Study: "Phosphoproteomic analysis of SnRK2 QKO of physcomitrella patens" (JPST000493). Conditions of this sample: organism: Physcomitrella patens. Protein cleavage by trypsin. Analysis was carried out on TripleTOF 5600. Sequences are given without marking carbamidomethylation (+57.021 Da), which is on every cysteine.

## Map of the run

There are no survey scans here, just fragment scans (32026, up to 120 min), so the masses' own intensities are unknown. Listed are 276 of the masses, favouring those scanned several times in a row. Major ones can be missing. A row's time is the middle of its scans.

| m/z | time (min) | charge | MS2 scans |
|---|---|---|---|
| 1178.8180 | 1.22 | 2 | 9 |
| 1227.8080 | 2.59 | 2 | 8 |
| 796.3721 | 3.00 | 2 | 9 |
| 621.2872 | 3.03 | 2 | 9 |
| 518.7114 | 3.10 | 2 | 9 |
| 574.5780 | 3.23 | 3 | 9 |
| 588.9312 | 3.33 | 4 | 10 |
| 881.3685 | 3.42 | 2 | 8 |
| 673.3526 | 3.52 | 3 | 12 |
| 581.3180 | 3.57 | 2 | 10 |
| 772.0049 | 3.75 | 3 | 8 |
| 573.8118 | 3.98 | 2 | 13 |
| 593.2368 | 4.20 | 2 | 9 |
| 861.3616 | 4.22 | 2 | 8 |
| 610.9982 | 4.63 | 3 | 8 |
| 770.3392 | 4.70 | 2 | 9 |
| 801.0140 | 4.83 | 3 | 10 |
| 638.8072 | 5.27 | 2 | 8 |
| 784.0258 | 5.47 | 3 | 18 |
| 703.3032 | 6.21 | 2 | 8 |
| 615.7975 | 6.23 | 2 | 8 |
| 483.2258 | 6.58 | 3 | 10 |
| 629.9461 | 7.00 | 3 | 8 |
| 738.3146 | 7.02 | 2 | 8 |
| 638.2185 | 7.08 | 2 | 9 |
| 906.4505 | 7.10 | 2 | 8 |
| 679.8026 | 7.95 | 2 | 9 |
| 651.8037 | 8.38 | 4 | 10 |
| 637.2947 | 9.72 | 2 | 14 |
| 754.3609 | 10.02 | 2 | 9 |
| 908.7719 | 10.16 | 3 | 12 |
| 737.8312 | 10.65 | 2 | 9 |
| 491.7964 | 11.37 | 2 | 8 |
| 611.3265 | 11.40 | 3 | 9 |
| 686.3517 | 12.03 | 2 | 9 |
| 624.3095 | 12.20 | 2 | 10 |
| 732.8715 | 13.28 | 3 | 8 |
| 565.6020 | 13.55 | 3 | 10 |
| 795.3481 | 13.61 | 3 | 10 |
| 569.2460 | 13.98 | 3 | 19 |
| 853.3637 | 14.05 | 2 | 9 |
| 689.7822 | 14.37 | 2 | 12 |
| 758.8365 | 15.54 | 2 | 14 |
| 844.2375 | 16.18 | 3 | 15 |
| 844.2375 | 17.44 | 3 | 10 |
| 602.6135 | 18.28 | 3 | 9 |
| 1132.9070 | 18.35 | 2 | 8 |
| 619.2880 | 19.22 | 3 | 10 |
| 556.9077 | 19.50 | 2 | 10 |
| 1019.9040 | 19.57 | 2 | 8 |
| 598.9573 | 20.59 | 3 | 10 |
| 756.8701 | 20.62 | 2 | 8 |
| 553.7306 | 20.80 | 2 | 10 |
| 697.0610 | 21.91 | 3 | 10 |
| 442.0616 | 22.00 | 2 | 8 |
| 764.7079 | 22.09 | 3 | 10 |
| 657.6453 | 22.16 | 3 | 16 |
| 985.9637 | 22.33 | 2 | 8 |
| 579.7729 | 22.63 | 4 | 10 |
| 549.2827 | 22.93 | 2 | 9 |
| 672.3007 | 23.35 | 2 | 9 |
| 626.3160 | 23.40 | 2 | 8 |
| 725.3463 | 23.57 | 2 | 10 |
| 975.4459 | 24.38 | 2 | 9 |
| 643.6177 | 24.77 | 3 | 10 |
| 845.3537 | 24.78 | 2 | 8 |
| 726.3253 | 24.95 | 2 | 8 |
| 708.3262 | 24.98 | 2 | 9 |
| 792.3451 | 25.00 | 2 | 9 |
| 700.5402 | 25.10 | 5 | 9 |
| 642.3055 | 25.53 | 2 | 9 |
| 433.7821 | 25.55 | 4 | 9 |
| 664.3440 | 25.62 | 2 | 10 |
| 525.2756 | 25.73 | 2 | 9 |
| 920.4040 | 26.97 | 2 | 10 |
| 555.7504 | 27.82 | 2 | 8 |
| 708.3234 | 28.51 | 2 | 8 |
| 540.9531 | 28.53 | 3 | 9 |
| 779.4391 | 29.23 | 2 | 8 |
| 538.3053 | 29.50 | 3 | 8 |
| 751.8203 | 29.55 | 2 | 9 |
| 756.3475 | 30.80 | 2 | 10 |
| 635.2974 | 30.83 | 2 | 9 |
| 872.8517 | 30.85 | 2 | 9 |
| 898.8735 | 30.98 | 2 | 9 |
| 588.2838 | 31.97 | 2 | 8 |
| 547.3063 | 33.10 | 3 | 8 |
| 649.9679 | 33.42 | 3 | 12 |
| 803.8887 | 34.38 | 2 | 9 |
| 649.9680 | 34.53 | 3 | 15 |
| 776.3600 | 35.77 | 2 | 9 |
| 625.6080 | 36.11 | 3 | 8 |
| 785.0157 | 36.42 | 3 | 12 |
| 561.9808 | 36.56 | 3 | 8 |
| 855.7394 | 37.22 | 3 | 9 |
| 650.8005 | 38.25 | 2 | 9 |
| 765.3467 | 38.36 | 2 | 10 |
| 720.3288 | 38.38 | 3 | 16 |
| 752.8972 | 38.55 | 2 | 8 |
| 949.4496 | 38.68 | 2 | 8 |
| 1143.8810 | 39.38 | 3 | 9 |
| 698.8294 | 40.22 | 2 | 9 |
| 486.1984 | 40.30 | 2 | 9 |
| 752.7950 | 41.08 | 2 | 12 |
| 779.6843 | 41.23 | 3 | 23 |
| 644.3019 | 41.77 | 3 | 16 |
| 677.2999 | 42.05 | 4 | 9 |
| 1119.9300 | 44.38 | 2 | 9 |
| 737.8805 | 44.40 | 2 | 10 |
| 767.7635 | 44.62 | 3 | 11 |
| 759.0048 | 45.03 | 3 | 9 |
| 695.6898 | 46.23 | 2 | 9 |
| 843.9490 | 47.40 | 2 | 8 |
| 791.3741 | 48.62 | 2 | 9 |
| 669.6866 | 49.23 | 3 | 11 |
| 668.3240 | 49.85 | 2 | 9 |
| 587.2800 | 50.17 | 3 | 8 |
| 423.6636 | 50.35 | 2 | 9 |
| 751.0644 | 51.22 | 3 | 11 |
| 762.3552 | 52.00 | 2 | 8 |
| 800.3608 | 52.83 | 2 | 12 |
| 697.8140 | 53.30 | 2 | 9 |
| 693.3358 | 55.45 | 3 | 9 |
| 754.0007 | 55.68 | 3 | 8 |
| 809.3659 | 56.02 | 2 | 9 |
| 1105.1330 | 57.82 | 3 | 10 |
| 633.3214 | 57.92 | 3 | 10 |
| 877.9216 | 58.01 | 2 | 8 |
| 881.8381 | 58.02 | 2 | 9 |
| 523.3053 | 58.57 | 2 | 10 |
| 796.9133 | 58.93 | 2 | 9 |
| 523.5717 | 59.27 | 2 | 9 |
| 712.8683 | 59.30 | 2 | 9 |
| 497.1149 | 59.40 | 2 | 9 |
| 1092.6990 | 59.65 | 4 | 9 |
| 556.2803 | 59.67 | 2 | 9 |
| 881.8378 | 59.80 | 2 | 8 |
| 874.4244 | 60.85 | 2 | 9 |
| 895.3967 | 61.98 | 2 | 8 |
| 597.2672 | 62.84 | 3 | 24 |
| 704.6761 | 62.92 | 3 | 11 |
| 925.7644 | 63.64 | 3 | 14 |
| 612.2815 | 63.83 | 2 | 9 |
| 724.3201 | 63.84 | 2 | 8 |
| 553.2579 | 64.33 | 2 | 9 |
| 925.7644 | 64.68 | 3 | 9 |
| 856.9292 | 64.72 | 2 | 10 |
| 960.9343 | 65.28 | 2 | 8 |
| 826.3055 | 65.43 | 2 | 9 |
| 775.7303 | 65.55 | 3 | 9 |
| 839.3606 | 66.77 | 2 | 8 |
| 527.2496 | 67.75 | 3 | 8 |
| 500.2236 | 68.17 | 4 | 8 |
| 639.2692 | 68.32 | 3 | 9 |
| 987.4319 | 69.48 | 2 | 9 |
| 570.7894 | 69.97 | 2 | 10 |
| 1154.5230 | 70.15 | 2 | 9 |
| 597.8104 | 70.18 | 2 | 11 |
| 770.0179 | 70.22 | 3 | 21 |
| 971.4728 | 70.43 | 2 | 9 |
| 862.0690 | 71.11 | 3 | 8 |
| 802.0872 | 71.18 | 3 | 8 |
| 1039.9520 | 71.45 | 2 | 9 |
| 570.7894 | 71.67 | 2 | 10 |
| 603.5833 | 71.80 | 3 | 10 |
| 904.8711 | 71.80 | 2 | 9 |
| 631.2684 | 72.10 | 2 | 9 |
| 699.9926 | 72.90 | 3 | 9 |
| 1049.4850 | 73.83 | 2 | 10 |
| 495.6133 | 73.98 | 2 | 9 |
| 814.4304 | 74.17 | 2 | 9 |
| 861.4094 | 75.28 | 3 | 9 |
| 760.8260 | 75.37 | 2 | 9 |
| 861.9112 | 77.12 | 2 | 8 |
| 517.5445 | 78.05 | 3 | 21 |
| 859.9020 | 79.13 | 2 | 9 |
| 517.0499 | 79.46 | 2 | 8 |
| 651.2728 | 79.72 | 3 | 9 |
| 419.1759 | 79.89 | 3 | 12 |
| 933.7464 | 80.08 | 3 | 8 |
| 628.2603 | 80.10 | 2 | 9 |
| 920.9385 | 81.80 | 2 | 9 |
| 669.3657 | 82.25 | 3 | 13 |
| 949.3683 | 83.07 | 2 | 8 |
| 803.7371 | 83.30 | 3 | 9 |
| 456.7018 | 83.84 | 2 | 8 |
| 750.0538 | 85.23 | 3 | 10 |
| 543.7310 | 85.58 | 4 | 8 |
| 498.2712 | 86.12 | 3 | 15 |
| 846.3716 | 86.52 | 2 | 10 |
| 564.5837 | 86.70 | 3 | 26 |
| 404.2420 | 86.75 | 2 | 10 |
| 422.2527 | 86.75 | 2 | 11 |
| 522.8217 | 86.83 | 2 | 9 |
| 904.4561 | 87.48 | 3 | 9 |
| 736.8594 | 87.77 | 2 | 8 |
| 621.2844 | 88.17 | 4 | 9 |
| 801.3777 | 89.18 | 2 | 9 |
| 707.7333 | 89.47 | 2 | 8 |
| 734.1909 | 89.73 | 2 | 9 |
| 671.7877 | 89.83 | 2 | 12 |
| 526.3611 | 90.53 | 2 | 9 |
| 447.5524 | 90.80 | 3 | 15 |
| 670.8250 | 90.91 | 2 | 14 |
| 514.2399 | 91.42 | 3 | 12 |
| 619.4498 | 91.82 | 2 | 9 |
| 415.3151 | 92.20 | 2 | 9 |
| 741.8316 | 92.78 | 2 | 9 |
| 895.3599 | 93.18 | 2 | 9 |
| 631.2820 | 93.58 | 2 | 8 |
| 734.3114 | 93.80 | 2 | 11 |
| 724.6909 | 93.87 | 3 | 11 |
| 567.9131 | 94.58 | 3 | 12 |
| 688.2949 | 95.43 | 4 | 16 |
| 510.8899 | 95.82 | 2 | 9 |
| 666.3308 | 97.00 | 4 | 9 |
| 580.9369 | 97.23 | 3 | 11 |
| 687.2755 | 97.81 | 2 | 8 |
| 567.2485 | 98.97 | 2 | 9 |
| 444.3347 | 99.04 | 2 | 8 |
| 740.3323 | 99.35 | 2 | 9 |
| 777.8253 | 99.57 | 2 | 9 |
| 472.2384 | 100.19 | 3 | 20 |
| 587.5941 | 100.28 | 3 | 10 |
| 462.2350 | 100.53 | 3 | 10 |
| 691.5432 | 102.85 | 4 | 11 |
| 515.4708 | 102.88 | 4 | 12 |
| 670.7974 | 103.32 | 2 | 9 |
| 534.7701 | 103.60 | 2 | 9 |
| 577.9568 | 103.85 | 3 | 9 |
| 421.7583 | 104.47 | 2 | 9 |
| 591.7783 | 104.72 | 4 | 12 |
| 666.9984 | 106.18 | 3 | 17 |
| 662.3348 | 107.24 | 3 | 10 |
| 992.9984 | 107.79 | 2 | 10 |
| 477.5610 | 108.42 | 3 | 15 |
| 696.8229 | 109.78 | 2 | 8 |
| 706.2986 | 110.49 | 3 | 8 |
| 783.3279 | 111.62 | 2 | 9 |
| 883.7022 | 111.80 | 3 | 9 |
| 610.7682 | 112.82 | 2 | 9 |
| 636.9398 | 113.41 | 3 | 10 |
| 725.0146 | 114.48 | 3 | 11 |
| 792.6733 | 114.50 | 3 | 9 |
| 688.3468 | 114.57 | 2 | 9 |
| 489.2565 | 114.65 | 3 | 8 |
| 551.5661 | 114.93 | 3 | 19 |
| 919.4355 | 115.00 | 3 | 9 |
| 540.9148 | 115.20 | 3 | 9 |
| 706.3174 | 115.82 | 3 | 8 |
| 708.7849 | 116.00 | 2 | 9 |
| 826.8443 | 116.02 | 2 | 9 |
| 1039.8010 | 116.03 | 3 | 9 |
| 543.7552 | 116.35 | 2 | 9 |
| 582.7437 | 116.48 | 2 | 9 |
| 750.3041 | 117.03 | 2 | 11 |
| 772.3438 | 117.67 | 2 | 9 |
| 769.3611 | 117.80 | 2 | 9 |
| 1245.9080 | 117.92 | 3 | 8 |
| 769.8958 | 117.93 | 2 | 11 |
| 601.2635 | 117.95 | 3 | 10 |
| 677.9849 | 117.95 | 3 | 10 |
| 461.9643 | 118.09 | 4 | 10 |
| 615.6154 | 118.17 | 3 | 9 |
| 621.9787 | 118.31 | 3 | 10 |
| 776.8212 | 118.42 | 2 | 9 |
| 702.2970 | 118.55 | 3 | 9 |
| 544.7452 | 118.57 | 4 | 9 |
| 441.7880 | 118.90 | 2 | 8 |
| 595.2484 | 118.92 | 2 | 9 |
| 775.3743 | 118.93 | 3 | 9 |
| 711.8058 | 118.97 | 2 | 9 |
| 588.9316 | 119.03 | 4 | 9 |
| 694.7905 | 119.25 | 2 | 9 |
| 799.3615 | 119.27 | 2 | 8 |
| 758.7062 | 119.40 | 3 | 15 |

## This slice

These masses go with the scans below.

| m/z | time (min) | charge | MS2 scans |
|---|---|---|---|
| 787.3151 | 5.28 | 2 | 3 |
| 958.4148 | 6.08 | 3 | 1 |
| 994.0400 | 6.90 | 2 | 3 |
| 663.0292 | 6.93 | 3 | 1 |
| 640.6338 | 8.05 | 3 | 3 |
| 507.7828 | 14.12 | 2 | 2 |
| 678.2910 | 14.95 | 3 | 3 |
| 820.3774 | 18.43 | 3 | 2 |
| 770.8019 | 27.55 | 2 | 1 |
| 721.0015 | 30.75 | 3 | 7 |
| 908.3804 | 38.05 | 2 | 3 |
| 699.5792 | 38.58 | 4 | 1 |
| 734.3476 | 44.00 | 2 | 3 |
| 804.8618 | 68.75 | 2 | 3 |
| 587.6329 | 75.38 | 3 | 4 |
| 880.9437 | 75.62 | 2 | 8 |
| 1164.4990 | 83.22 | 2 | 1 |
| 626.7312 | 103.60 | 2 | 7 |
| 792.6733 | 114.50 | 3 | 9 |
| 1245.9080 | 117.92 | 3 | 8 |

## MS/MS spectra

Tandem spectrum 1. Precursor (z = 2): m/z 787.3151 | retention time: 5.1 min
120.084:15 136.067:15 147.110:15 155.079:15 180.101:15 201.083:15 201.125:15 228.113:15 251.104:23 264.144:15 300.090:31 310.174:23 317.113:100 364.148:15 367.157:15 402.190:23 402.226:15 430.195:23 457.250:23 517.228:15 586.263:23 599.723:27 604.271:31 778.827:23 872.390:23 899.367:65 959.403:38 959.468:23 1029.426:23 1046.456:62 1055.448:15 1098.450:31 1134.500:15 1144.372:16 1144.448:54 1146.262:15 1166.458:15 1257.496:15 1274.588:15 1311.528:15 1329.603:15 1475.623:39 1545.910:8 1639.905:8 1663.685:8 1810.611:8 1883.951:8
Identified fragments: 310.174 y(2), 457.250 y(3), 604.271 y(4), 1144.448 y(9), 317.113 b(3), 430.195 b(4), 517.228 b(5), 1046.456 y(9)-H3PO4, 1274.588 y(11)-H3PO4, 872.390 b(9)-H3PO4, 1166.458 b(11)-H3PO4, 120.084 imm. F
Top candidate: SNDLSSAS[Phospho]QM[Oxidation]FYK [0.85]; alternatively SNDLSS[Phospho]ASQM[Oxidation]FYK [0.10]

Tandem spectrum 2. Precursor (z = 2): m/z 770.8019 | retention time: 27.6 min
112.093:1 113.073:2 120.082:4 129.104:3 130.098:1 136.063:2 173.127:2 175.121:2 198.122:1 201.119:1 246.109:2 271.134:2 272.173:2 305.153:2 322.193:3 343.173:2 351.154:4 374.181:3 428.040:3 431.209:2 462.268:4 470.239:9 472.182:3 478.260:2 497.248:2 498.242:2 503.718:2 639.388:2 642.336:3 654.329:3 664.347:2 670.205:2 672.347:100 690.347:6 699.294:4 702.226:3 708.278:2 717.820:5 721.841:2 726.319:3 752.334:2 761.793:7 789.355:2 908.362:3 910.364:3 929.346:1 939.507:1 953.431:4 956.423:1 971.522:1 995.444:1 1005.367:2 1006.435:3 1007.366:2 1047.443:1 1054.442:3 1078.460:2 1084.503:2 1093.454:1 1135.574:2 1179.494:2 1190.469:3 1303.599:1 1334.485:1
Identified fragments: 351.154 y(4), 726.319 y(7), 953.431 y(9), 702.226 b(6), 929.346 b(8), 1190.469 b(10), 1334.485 b(12), 246.109 y(3)-H2O, 1179.494 b(11)-H3PO4, 761.793 precursor-H2O^2+, 120.082 imm. F
Top candidate: FSS[Phospho]GENLNNFSGTS [0.35]; alternatively FS[Phospho]SGENLNNFSGTS [0.30]

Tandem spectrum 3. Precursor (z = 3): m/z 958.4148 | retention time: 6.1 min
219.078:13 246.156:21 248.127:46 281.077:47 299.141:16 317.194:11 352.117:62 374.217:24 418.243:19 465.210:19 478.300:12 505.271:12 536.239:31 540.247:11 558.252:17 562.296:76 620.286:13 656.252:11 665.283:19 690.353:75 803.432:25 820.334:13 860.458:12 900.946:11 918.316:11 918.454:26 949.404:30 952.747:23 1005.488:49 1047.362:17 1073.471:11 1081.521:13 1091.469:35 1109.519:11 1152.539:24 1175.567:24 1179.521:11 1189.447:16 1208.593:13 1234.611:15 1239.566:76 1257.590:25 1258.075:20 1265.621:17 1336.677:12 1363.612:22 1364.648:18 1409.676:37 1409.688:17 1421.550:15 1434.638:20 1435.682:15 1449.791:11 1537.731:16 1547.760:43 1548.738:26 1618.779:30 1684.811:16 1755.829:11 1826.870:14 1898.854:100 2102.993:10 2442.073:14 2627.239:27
Identified fragments: 246.156 y(2), 317.194 y(3), 418.243 y(4), 505.271 y(5), 562.296 y(6), 690.353 y(7), 803.432 y(8), 918.454 y(9), 1005.488 y(10), 1152.539 y(11), 1239.566 y(12), 620.286 y(12)^2+, 1409.676 y(14), 1537.731 y(15), 1684.811 y(16), 1755.829 y(17), 1826.870 y(18), 2102.993 y(20), 1109.519 y(21)^2+, 918.316 b(9), 1047.362 b(10), 1189.447 b(12), 1175.567 y(12)-CH4SO, 299.141 b(4)-H2O, 558.252 b(7)-H3PO4, 820.334 b(9)-H3PO4, 949.404 b(10)-H3PO4, 1091.469 b(12)-H3PO4, 952.747 precursor-NH3^3+
Top candidate: SASAS[Phospho]TADFEAAFQGLSM[Oxidation]SDIQGSTAAR [0.30]; alternatively S[Phospho]ASASTADFEAAFQGLSM[Oxidation]SDIQGSTAAR [0.30]; alternatively SAS[Phospho]ASTADFEAAFQGLSM[Oxidation]SDIQGSTAAR [0.30]; alternatively SASAST[Phospho]ADFEAAFQGLSM[Oxidation]SDIQGSTAAR [0.10]

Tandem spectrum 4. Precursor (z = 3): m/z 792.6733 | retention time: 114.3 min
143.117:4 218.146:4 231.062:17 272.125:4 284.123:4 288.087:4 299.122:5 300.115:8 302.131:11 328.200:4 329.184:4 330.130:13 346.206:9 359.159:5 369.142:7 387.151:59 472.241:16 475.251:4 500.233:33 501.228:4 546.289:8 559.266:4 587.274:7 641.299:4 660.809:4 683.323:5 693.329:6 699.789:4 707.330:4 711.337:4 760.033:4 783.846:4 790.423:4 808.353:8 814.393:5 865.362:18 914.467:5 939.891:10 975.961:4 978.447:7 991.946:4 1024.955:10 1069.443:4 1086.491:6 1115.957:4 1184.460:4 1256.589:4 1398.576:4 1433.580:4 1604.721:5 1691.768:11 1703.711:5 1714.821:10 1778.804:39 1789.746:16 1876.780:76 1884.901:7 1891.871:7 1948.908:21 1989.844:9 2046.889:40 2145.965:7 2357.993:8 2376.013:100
Identified fragments: 218.146 y(2), 346.206 y(3), 475.251 y(4), 546.289 y(5), 693.329 y(6), 808.353 y(7), 865.362 y(8), 978.447 y(9), 660.809 y(12)^2+, 711.337 y(13)^2+, 1789.746 y(17), 1876.780 y(18), 1989.844 y(19), 2046.889 y(20), 2145.965 y(21), 231.062 b(2), 330.130 b(3), 387.151 b(4), 500.233 b(5), 587.274 b(6), 1398.576 b(14), 699.789 b(14)^2+, 328.200 y(3)-H2O, 329.184 y(3)-NH3, 1604.721 y(16)-H3PO4, 1691.768 y(17)-H3PO4, 1778.804 y(18)-H3PO4, 1891.871 y(19)-H3PO4, 1948.908 y(20)-H3PO4, 369.142 b(4)-H2O, 707.330 b(15)-H3PO4^2+, 302.131 a(3), 359.159 a(4), 472.241 a(5), 2376.013 precursor, 272.125 DVG internal
Top candidate: DDVGISSGS[Phospho]GTRGELGDM[Oxidation]AEQAK [0.55]; alternatively DDVGISS[Phospho]GSGTRGELGDM[Oxidation]AEQAK [0.35]; alternatively DDVGISSGSGT[Phospho]RGELGDM[Oxidation]AEQAK [0.05]

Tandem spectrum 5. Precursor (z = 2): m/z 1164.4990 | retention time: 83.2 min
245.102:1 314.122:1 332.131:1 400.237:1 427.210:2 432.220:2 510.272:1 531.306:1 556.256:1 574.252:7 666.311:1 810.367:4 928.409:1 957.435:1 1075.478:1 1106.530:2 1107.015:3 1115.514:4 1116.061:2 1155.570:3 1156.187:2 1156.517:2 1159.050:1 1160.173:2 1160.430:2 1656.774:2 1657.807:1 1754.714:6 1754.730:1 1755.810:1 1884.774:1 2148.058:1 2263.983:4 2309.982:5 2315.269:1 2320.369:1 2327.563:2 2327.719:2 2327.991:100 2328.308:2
Identified fragments: 432.220 y(4), 666.311 y(6), 810.367 y(8), 957.435 y(9), 1754.730 y(16), 332.131 b(3), 574.252 b(5), 1656.774 y(16)-H3PO4, 314.122 b(3)-H2O, 928.409 b(9)-H3PO4, 1075.478 b(10)-H3PO4, 1115.514 precursor-H3PO4^2+
Top candidate: M[Oxidation]PSLEPSTS[Phospho]FPTFGSYAGNNK [0.60]; alternatively M[Oxidation]PSLEPST[Phospho]SFPTFGSYAGNNK [0.15]; alternatively M[Oxidation]PSLEPS[Phospho]TSFPTFGSYAGNNK [0.10]; alternatively M[Oxidation]PSLEPSTSFPT[Phospho]FGSYAGNNK [0.10]

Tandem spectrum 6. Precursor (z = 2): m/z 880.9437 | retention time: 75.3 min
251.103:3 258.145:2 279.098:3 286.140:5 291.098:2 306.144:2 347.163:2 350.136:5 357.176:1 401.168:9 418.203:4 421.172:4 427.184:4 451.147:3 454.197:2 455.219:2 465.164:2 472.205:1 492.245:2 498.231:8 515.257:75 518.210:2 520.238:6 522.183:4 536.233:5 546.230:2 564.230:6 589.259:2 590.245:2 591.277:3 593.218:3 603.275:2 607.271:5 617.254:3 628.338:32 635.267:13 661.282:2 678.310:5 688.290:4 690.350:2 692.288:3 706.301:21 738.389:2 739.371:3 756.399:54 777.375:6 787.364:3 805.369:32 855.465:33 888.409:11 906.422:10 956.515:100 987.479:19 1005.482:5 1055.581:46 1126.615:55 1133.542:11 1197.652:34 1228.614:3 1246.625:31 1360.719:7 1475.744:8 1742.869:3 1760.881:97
Identified fragments: 418.203 y(4), 515.257 y(5), 628.338 y(6), 756.399 y(7), 855.465 y(8), 956.515 y(9), 1055.581 y(10), 1126.615 y(11), 1197.652 y(12), 1360.719 y(13), 1475.744 y(14), 286.140 b(3), 401.168 b(4), 564.230 b(5), 635.267 b(6), 706.301 b(7), 805.369 b(8), 906.422 b(9), 1005.482 b(10), 1133.542 b(11), 1246.625 b(12), 498.231 y(5)-NH3, 739.371 y(7)-NH3, 617.254 b(6)-H2O, 688.290 b(7)-H2O, 787.364 b(8)-H2O, 888.409 b(9)-H2O, 987.479 b(10)-H2O, 1228.614 b(12)-H2O, 258.145 a(3), 536.233 a(5), 607.271 a(6), 678.310 a(7), 777.375 a(8), 1760.881 precursor, 251.103 DY-CO internal, 279.098 DY internal, 306.144 YAA internal, 350.136 DYA internal, 421.172 DYAA internal
Top candidate: DGIDYAAVTVQLPGGER [0.99]

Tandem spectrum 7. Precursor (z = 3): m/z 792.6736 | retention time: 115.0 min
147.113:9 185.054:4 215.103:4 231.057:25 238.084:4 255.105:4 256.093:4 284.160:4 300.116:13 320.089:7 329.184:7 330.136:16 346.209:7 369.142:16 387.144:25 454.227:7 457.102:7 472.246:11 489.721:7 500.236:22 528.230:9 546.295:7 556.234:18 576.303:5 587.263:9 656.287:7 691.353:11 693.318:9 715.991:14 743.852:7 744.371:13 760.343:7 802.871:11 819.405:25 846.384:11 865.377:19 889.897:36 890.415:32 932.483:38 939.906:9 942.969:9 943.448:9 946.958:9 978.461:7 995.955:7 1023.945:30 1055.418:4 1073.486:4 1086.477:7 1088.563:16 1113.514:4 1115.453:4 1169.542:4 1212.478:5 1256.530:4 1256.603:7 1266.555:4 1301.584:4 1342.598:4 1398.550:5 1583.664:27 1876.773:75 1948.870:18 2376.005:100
Identified fragments: 147.113 y(1), 346.209 y(3), 546.295 y(5), 693.318 y(6), 865.377 y(8), 978.461 y(9), 1876.773 y(18), 1023.945 y(20)^2+, 1073.486 y(21)^2+, 715.991 y(21)^3+, 231.057 b(2), 330.136 b(3), 387.144 b(4), 500.236 b(5), 587.263 b(6), 1212.478 b(12), 1398.550 b(14), 1115.453 b(22)^2+, 329.184 y(3)-NH3, 802.871 y(16)-H3PO4^2+, 846.384 y(17)-H3PO4^2+, 889.897 y(18)-H3PO4^2+, 1948.870 y(20)-H3PO4, 369.142 b(4)-H2O, 656.287 b(7)-H2O, 2376.005 precursor, 215.103 DV internal, 320.089 GDM[Oxidation] internal
Top candidate: DDVGISSGS[Phospho]GTRGELGDM[Oxidation]AEQAK [0.65]; alternatively DDVGISSGSGT[Phospho]RGELGDM[Oxidation]AEQAK [0.30]

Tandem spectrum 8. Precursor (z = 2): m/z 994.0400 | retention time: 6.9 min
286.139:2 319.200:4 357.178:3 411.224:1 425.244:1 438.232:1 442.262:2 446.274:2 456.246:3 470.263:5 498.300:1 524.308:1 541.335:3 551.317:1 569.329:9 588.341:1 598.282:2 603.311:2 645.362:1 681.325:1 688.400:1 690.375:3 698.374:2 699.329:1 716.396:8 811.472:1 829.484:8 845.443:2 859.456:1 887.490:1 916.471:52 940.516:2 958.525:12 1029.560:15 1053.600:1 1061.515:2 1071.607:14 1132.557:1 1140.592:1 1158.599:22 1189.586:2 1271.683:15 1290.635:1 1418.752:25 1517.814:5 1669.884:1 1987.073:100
Identified fragments: 319.200 y(3), 690.375 y(8), 916.471 y(10), 1029.560 y(11), 1158.599 y(12), 1271.683 y(13), 1418.752 y(14), 1517.814 y(15), 357.178 b(4), 470.263 b(5), 569.329 b(6), 716.396 b(7), 829.484 b(8), 958.525 b(9), 1071.607 b(10), 1140.592 y(12)-H2O, 551.317 b(6)-H2O, 811.472 b(8)-H2O, 940.516 b(9)-H2O, 1053.600 b(10)-H2O, 541.335 a(6), 688.400 a(7), 1987.073 precursor, 286.139 LGD internal
Top candidate: ALGDLVFIELPEGGSAVTAK [0.90]

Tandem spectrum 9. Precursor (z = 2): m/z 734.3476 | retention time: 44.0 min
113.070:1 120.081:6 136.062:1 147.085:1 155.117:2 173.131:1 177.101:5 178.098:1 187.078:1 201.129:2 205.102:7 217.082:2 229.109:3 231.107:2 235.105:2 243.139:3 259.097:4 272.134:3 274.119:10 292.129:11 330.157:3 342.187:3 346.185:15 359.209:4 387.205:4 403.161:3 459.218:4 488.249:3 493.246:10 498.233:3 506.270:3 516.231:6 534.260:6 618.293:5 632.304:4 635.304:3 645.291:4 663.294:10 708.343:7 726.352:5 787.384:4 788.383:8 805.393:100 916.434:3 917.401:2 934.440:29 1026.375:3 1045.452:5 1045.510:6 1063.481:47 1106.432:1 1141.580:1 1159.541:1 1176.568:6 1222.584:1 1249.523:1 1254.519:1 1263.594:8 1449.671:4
Identified fragments: 346.185 y(3), 493.246 y(4), 708.343 y(6), 805.393 y(7), 934.440 y(8), 1063.481 y(9), 1176.568 y(10), 1263.594 y(11), 632.304 y(11)^2+, 292.129 b(3), 534.260 b(5), 663.294 b(6), 272.134 y(2)-NH3, 787.384 y(7)-H2O, 916.434 y(8)-H2O, 917.401 y(8)-NH3, 1159.541 y(10)-NH3, 274.119 b(3)-H2O, 387.205 b(4)-H2O, 645.291 b(6)-H2O, 177.101 a(2), 635.304 a(6), 120.081 imm. F
Top candidate: GFSLEEPNTFGNR [0.99]

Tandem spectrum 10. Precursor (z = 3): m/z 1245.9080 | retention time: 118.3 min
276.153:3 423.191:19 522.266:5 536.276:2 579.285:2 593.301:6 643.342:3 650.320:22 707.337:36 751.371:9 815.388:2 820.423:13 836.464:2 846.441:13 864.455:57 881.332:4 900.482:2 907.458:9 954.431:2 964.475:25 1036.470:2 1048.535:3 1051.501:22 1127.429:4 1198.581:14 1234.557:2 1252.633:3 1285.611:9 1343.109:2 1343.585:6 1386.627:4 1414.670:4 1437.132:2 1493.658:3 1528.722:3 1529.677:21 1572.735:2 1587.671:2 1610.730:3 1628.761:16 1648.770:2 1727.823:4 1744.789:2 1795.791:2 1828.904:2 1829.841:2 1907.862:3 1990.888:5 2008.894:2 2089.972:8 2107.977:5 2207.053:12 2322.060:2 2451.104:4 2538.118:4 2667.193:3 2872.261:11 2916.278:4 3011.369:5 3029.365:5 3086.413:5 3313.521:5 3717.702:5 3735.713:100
Identified fragments: none
Top candidate: no confident match

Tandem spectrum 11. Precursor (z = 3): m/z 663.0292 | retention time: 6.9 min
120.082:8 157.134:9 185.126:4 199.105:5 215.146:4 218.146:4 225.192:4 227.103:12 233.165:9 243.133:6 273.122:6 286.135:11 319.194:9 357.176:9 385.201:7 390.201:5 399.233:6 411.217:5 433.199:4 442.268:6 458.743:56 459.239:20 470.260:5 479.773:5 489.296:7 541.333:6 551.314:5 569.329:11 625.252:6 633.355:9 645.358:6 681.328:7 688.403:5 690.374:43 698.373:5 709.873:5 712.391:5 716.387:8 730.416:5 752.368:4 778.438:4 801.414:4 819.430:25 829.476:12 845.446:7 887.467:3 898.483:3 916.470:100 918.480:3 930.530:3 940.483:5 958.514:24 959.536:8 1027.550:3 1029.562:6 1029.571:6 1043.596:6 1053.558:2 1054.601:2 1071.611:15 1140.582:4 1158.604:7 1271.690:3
Same neutral mass as scan 8, at another charge and at about the same time. The peaks in common include scan 8's b(9), b(10), y(3), y(8), y(10), y(11), y(12) and y(13).
Identified fragments: 218.146 y(2), 319.194 y(3), 489.296 y(5), 633.355 y(7), 690.374 y(8), 819.430 y(9), 916.470 y(10), 458.743 y(10)^2+, 1029.562 y(11), 1158.604 y(12), 1271.690 y(13), 709.873 y(14)^2+, 185.126 b(2), 357.176 b(4), 470.260 b(5), 569.329 b(6), 716.387 b(7), 829.476 b(8), 958.514 b(9), 1071.611 b(10), 801.414 y(9)-H2O, 1140.582 y(12)-H2O, 551.314 b(6)-H2O, 157.134 a(2), 442.268 a(5), 541.333 a(6), 688.403 a(7), 930.530 a(9), 199.105 PE-CO internal, 227.103 PE internal, 243.133 IE internal, 390.201 FIE internal, 120.082 imm. F
Top candidate: ALGDLVFIELPEGGSAVTAK [0.99]

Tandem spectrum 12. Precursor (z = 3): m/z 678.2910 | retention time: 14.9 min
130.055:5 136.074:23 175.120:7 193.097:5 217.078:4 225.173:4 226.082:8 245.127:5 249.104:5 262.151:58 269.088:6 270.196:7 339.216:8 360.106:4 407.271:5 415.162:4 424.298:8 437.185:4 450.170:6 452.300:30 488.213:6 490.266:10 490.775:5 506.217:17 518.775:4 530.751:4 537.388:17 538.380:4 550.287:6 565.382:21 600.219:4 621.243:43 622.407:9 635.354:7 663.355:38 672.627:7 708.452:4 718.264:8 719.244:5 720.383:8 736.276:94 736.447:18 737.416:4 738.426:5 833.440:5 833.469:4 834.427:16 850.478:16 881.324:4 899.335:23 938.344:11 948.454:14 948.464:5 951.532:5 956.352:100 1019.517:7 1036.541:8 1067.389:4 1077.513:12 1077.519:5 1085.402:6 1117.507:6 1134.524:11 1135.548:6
Identified fragments: 175.120 y(1), 262.151 y(2), 506.217 y(4), 621.243 y(5), 736.276 y(6), 899.335 y(7), 450.170 y(7)^2+, 956.352 y(8), 1085.402 y(9), 600.219 y(10)^2+, 270.196 b(2), 437.185 b(3), 663.355 b(5), 720.383 b(6), 834.427 b(7), 948.464 b(8), 1077.513 b(9), 1134.524 b(10), 245.127 y(2)-NH3, 488.213 y(4)-H2O, 718.264 y(6)-H2O, 719.244 y(6)-NH3, 881.324 y(7)-H2O, 938.344 y(8)-H2O, 1067.389 y(9)-H2O, 339.216 b(3)-H3PO4, 452.300 b(4)-H3PO4, 565.382 b(5)-H3PO4, 622.407 b(6)-H3PO4, 736.447 b(7)-H3PO4, 850.478 b(8)-H3PO4, 490.266 b(9)-H3PO4^2+, 530.751 b(9)-NH3^2+, 1036.541 b(10)-H3PO4, 1117.507 b(10)-NH3, 518.775 b(10)-H3PO4^2+, 672.627 precursor-NH3^3+, 360.106 DDE internal, 136.074 imm. Y
Top candidate: RIS[Phospho]LIGNNEGYDDEDSR [0.99]

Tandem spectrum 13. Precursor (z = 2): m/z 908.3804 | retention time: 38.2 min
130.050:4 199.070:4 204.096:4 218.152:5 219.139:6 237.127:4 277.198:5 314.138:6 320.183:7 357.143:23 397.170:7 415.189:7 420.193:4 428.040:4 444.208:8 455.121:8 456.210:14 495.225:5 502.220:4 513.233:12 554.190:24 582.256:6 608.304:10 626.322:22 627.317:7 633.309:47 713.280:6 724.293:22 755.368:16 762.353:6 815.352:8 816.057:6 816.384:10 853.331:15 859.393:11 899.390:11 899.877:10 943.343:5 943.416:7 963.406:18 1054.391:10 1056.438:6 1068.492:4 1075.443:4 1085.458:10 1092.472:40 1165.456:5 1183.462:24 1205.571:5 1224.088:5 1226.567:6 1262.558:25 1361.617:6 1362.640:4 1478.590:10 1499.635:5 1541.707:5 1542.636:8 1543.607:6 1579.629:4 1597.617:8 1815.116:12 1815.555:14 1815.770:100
Identified fragments: 320.183 y(3), 633.309 y(6), 762.353 y(7), 1092.472 y(10), 1205.571 y(11), 1262.558 y(12), 1361.617 y(13), 455.121 b(4), 554.190 b(5), 724.293 b(7), 853.331 b(8), 1054.391 b(10), 1183.462 b(11), 1597.617 b(15), 1075.443 y(10)-NH3, 199.070 b(2)-H3PO4, 357.143 b(4)-H3PO4, 456.210 b(5)-H3PO4, 513.233 b(6)-H3PO4, 626.322 b(7)-H3PO4, 755.368 b(8)-H3PO4, 1085.458 b(11)-H3PO4, 1165.456 b(11)-H2O, 1478.590 b(14)-H2O, 1499.635 b(15)-H3PO4, 1579.629 b(15)-H2O, 859.393 precursor-H3PO4^2+, 899.390 precursor-H2O^2+, 899.877 precursor-NH3^2+, 444.208 IESN internal
Top candidate: S[Phospho]ESAVGIESNEPSETSL [0.55]; alternatively SES[Phospho]AVGIESNEPSETSL [0.40]

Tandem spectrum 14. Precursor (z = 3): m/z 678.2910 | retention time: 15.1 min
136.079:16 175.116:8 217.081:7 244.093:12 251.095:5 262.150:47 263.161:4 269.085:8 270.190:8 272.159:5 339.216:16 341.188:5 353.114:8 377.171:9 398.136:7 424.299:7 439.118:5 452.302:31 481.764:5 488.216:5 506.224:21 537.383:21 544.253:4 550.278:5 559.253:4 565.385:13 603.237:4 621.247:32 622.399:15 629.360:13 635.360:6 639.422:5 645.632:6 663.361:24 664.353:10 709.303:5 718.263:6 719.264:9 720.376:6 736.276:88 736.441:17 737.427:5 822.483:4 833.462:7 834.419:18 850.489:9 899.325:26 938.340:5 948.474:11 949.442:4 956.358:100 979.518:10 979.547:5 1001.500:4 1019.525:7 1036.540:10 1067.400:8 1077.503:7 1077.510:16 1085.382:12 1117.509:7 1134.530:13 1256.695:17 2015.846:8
Same precursor as scan 12 and at about the same time. Shared peaks include scan 12's y(1), y(2), y(4), y(5), y(6), y(7), y(8) and y(9).
Identified fragments: 175.116 y(1), 262.150 y(2), 377.171 y(3), 506.224 y(4), 621.247 y(5), 736.276 y(6), 899.325 y(7), 956.358 y(8), 1085.382 y(9), 270.190 b(2), 550.278 b(4), 663.361 b(5), 720.376 b(6), 834.419 b(7), 948.474 b(8), 1077.510 b(9), 1134.530 b(10), 488.216 y(4)-H2O, 603.237 y(5)-H2O, 718.263 y(6)-H2O, 938.340 y(8)-H2O, 1067.400 y(9)-H2O, 339.216 b(3)-H3PO4, 452.302 b(4)-H3PO4, 565.385 b(5)-H3PO4, 622.399 b(6)-H3PO4, 736.441 b(7)-H3PO4, 850.489 b(8)-H3PO4, 979.518 b(9)-H3PO4, 1036.540 b(10)-H3PO4, 1117.509 b(10)-NH3, 559.253 b(10)-NH3^2+, 635.360 a(5), 645.632 precursor-H3PO4^3+, 244.093 NE internal
Top candidate: RIS[Phospho]LIGNNEGYDDEDSR [0.99]

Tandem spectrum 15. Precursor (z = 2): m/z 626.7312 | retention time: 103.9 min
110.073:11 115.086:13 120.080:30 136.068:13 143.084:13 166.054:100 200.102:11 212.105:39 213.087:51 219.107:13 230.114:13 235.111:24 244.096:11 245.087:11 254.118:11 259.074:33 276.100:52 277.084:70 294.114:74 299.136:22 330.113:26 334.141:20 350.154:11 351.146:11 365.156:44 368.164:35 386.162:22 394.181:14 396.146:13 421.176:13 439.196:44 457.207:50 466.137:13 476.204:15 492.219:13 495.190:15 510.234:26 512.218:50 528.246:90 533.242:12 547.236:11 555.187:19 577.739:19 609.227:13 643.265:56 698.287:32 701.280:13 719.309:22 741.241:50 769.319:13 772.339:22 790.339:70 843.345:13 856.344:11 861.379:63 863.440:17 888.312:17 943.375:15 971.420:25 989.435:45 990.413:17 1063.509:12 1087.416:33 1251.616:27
Identified fragments: 166.054 y(1), 294.114 y(2), 365.156 y(3), 512.218 y(4), 698.287 y(6), 769.319 y(7), 856.344 y(8), 943.375 y(9), 143.084 b(2), 555.187 b(6), 741.241 b(8), 888.312 b(9), 1087.416 b(11), 230.114 y(2)-CH4SO, 276.100 y(2)-H2O, 277.084 y(2)-NH3, 495.190 y(4)-NH3, 609.227 y(5)-H2O, 212.105 b(3)-H3PO4, 299.136 b(4)-H3PO4, 386.162 b(5)-H3PO4, 466.137 b(5)-H2O, 457.207 b(6)-H3PO4, 528.246 b(7)-H3PO4, 643.265 b(8)-H3PO4, 790.339 b(9)-H3PO4, 861.379 b(10)-H3PO4, 989.435 b(11)-H3PO4, 115.086 a(2), 577.739 precursor-H3PO4^2+, 200.102 AQ internal, 334.141 ADF internal, 120.080 imm. F
Top candidate: AAS[Phospho]SSAADFAQM[Oxidation] [0.60]; alternatively AASS[Phospho]SAADFAQM[Oxidation] [0.30]; alternatively AASSS[Phospho]AADFAQM[Oxidation] [0.10]

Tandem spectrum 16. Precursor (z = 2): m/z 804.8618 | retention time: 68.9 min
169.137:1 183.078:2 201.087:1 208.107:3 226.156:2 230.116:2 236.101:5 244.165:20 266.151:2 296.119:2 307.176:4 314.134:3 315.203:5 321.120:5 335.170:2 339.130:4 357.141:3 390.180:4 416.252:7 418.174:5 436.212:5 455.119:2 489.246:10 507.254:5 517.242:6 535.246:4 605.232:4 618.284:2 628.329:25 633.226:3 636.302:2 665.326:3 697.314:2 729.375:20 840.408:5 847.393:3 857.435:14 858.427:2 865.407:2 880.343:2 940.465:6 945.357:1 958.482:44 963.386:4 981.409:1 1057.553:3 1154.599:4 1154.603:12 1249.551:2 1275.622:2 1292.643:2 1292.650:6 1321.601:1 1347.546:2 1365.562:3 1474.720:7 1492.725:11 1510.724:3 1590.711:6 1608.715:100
Identified fragments: 244.165 y(2), 315.203 y(3), 416.252 y(4), 628.329 y(6), 729.375 y(7), 857.435 y(8), 958.482 y(9), 1057.553 y(10), 1154.603 y(11), 1321.601 y(12), 201.087 b(2), 455.119 b(4), 880.343 b(8), 1365.562 b(13), 226.156 y(2)-H2O, 840.408 y(8)-NH3, 940.465 y(9)-H2O, 183.078 b(2)-H2O, 357.141 b(4)-H3PO4, 633.226 b(6)-H2O, 963.386 b(9)-H2O, 1347.546 b(13)-H2O, 1608.715 precursor, 314.134 TPD internal
Top candidate: EASS[Phospho]PVTQTPDTAPK [0.95]

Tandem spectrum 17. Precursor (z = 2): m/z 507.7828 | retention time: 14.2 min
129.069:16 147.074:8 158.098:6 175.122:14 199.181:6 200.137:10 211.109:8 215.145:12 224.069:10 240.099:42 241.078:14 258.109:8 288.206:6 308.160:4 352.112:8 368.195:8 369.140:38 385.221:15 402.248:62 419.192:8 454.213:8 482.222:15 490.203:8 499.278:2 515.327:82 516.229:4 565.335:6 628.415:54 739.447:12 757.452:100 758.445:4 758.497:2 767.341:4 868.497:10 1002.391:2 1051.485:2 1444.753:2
Identified fragments: 175.122 y(1), 288.206 y(2), 402.248 y(3), 515.327 y(4), 628.415 y(5), 757.452 y(6), 258.109 b(2), 385.221 y(3)-NH3, 739.447 y(6)-H2O, 868.497 y(7)-NH3, 240.099 b(2)-H2O, 241.078 b(2)-NH3, 369.140 b(3)-H2O, 482.222 b(4)-H2O, 499.278 precursor-NH3^2+
Top candidate: EQELINLR [0.99]

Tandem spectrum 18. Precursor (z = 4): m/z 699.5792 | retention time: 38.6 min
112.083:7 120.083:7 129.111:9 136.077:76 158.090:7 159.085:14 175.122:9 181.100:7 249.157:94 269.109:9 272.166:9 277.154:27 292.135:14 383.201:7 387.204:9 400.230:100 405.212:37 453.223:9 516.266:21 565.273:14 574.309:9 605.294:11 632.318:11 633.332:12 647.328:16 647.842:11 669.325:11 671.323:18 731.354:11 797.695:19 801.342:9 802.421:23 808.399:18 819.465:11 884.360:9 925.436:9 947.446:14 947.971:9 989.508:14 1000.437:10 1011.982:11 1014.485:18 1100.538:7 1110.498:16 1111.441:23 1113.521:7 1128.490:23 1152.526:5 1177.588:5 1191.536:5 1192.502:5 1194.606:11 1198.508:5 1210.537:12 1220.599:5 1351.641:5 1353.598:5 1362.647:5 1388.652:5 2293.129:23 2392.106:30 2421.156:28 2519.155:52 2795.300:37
Identified fragments: 175.122 y(1), 400.230 y(4), 797.695 y(21)^3+, 2519.155 y(22), 277.154 b(2), 405.212 b(3), 605.294 b(5), 158.090 y(1)-NH3, 383.201 y(4)-NH3, 819.465 y(8)-H3PO4, 516.266 y(10)-H3PO4^2+, 1194.606 y(11)-H3PO4, 647.328 y(12)-H3PO4^2+, 2293.129 y(21)-H3PO4, 2421.156 y(22)-H3PO4, 387.204 b(3)-H2O, 249.157 a(2), 2795.300 precursor, 136.077 imm. Y
Top candidate: LYQAEWRPASSDVYPDRPPS[Phospho]PGAR [0.90]

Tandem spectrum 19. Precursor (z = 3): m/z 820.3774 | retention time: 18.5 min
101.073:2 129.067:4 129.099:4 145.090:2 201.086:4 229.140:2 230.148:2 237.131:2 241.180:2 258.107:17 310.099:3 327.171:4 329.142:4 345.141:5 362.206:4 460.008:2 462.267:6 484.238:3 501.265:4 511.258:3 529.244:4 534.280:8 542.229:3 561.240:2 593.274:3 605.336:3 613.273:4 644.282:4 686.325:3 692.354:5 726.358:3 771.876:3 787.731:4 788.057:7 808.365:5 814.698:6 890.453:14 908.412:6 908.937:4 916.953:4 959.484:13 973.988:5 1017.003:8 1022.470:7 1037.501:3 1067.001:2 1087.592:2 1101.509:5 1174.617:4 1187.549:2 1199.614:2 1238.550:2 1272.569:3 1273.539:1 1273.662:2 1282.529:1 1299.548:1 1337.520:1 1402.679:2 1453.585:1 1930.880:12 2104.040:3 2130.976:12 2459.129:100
Identified fragments: 362.206 y(3), 534.280 y(5), 605.336 y(6), 692.354 y(7), 890.453 y(9), 593.274 y(11)^2+, 1272.569 y(12), 686.325 y(13)^2+, 808.365 y(15)^2+, 908.412 y(17)^2+, 1930.880 y(18), 1022.470 y(19)^2+, 2130.976 y(20), 1101.509 y(21)^2+, 129.067 b(2), 258.107 b(3), 329.142 b(4), 644.282 b(7), 1187.549 b(12), 1402.679 b(14), 230.148 y(2)-H2O, 959.484 y(10)-H3PO4, 1087.592 y(11)-H3PO4, 1174.617 y(12)-H3PO4, 1273.662 y(13)-H3PO4, 916.953 y(18)-H3PO4^2+, 1017.003 y(20)-H3PO4^2+, 2104.040 y(21)-H3PO4, 511.258 b(6)-H2O, 101.073 a(2), 787.731 precursor-H3PO4^3+, 814.698 precursor-NH3^3+, 201.086 EA internal, 345.141 GEAS internal
Top candidate: AGEASLDSLDEVSKS[Phospho]PTSATANTK [0.98]

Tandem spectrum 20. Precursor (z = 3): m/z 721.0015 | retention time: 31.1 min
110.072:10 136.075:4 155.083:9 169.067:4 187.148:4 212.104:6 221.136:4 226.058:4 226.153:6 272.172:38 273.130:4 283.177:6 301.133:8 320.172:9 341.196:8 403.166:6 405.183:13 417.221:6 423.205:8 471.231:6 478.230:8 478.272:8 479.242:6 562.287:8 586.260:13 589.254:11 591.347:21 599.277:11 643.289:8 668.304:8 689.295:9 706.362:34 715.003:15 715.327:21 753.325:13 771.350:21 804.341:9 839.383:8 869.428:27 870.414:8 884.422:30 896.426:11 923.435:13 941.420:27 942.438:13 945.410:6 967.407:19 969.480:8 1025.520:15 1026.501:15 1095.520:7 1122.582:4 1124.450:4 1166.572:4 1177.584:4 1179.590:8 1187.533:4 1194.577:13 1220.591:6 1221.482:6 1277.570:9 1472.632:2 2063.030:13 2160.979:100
Identified fragments: 272.172 y(2), 804.341 y(6), 967.407 y(7), 1277.570 y(11), 423.205 b(4), 212.104 b(4)^2+, 586.260 b(5), 643.289 b(6), 771.350 b(8), 884.422 b(9), 471.231 b(10)^2+, 1095.520 b(12), 1194.577 b(13), 945.410 b(18)^2+, 341.196 y(3)-H3PO4, 591.347 y(5)-H3PO4, 706.362 y(6)-H3PO4, 869.428 y(7)-H3PO4, 1025.520 y(9)-H3PO4, 1122.582 y(10)-H3PO4, 1179.590 y(11)-H3PO4, 405.183 b(4)-H2O, 753.325 b(8)-H2O, 923.435 b(10)-H2O, 896.426 b(18)-H3PO4^2+, 715.003 precursor-H2O^3+, 715.327 precursor-NH3^3+, 2160.979 precursor, 155.083 GP internal, 110.072 imm. H, 136.075 imm. Y
Top candidate: EGVHYGAGIGPGVYDIHS[Phospho]PR [0.99]

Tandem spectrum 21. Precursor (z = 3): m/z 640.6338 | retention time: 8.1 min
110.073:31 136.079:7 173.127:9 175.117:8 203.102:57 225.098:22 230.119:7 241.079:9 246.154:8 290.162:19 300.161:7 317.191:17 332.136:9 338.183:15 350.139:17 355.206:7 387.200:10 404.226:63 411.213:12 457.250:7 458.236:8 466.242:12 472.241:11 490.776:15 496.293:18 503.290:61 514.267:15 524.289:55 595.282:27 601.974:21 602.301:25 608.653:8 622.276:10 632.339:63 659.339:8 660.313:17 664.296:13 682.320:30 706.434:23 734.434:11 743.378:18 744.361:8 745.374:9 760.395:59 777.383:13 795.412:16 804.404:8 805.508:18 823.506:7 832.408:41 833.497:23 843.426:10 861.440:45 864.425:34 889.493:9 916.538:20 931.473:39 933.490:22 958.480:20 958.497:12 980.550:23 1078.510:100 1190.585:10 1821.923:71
Identified fragments: 175.117 y(1), 246.154 y(2), 317.191 y(3), 404.226 y(4), 503.290 y(5), 632.339 y(6), 760.395 y(7), 861.440 y(8), 958.497 y(9), 225.098 b(2), 338.183 b(3), 466.242 b(4), 595.282 b(5), 682.320 b(6), 795.412 b(7), 300.161 y(3)-NH3, 387.200 y(4)-NH3, 743.378 y(7)-NH3, 843.426 y(8)-H2O, 514.267 y(10)-H3PO4^2+, 664.296 b(6)-H2O, 777.383 b(7)-H2O, 864.425 b(8)-H3PO4, 1190.585 b(11)-H3PO4, 660.313 b(12)-H3PO4^2+, 110.073 imm. H
Top candidate: HSLQESLS[Phospho]PTQEVSAAR [0.99]

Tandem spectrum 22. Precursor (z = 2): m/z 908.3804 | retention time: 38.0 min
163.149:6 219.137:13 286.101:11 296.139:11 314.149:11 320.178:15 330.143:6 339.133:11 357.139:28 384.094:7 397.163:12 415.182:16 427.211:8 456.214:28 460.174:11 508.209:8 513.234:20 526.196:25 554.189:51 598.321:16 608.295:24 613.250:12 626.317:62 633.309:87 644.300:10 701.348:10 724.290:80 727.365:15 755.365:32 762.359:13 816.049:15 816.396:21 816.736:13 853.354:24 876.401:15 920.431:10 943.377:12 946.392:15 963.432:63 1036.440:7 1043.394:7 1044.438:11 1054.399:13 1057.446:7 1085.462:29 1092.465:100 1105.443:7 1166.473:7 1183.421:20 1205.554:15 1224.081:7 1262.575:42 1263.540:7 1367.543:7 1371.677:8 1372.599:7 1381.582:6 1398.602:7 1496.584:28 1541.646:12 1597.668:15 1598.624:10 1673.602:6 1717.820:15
Identified fragments: 219.137 y(2), 320.178 y(3), 633.309 y(6), 762.359 y(7), 876.401 y(8), 963.432 y(9), 1092.465 y(10), 1205.554 y(11), 1262.575 y(12), 554.189 b(5), 724.290 b(7), 1054.399 b(10), 1367.543 b(13), 1496.584 b(14), 946.392 y(9)-NH3, 286.101 b(3)-H3PO4, 357.139 b(4)-H3PO4, 456.214 b(5)-H3PO4, 513.234 b(6)-H3PO4, 626.317 b(7)-H3PO4, 755.365 b(8)-H3PO4, 1085.462 b(11)-H3PO4, 1398.602 b(14)-H3PO4, 526.196 a(5), 415.182 PSET internal
Top candidate: S[Phospho]ESAVGIESNEPSETSL [0.50]; alternatively SES[Phospho]AVGIESNEPSETSL [0.45]

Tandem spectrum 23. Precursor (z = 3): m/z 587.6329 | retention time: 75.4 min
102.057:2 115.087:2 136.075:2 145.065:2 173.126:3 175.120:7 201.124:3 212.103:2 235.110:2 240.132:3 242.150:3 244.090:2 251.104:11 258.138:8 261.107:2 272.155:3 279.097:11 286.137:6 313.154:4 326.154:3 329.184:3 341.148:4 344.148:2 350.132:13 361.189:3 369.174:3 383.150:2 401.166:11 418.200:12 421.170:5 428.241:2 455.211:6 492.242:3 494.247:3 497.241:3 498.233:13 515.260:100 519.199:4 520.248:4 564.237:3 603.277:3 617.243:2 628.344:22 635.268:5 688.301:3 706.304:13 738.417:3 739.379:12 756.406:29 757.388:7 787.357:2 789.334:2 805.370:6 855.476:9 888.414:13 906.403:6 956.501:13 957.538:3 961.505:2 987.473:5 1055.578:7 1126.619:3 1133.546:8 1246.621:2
Same neutral mass as scan 6, at another charge and at about the same time. Shared peaks include that scan's y(4), y(5), y(6), y(7), y(8), y(9), y(10) and y(11).
Identified fragments: 175.120 y(1), 361.189 y(3), 418.200 y(4), 515.260 y(5), 628.344 y(6), 756.406 y(7), 855.476 y(8), 428.241 y(8)^2+, 956.501 y(9), 1055.578 y(10), 1126.619 y(11), 286.137 b(3), 401.166 b(4), 564.237 b(5), 635.268 b(6), 706.304 b(7), 805.370 b(8), 906.403 b(9), 1133.546 b(11), 1246.621 b(12), 497.241 y(5)-H2O, 498.233 y(5)-NH3, 739.379 y(7)-NH3, 383.150 b(4)-H2O, 688.301 b(7)-H2O, 787.357 b(8)-H2O, 888.414 b(9)-H2O, 987.473 b(10)-H2O, 201.124 VT internal, 212.103 PGG internal, 235.110 YA internal, 242.150 QL internal, 244.090 GGE internal, 251.104 DY-CO internal, 279.097 DY internal, 329.184 TVQ internal, 341.148 PGGE internal, 350.132 DYA internal, 421.170 DYAA internal, 136.075 imm. Y
Top candidate: DGIDYAAVTVQLPGGER [0.99]

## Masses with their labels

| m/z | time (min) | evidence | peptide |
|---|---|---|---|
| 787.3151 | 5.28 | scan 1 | SNDLSSAS[Phospho]QM[Oxidation]FYK (site uncertain) |
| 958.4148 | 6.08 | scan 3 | SASAS[Phospho]TADFEAAFQGLSM[Oxidation]SDIQGSTAAR (site uncertain) |
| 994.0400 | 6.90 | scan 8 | ALGDLVFIELPEGGSAVTAK |
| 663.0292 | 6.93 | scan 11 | ALGDLVFIELPEGGSAVTAK |
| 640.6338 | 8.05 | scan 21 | HSLQESLS[Phospho]PTQEVSAAR |
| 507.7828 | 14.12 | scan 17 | EQELINLR |
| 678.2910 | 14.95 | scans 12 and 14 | RIS[Phospho]LIGNNEGYDDEDSR |
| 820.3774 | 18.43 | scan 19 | AGEASLDSLDEVSKS[Phospho]PTSATANTK |
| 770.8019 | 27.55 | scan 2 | FSS[Phospho]GENLNNFSGTS (only a guess) |
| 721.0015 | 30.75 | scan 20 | EGVHYGAGIGPGVYDIHS[Phospho]PR |
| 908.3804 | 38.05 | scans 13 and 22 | S[Phospho]ESAVGIESNEPSETSL (site uncertain) |
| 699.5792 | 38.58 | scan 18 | LYQAEWRPASSDVYPDRPPS[Phospho]PGAR |
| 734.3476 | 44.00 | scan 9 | GFSLEEPNTFGNR |
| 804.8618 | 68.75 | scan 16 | EASS[Phospho]PVTQTPDTAPK |
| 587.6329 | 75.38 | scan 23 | DGIDYAAVTVQLPGGER |
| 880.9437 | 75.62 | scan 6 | DGIDYAAVTVQLPGGER |
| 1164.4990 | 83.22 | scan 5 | M[Oxidation]PSLEPSTS[Phospho]FPTFGSYAGNNK (site uncertain) |
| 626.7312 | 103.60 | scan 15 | AAS[Phospho]SSAADFAQM[Oxidation] (site uncertain) |
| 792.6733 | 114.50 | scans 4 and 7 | DDVGISSGS[Phospho]GTRGELGDM[Oxidation]AEQAK (site uncertain) |
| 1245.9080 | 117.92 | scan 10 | unknown |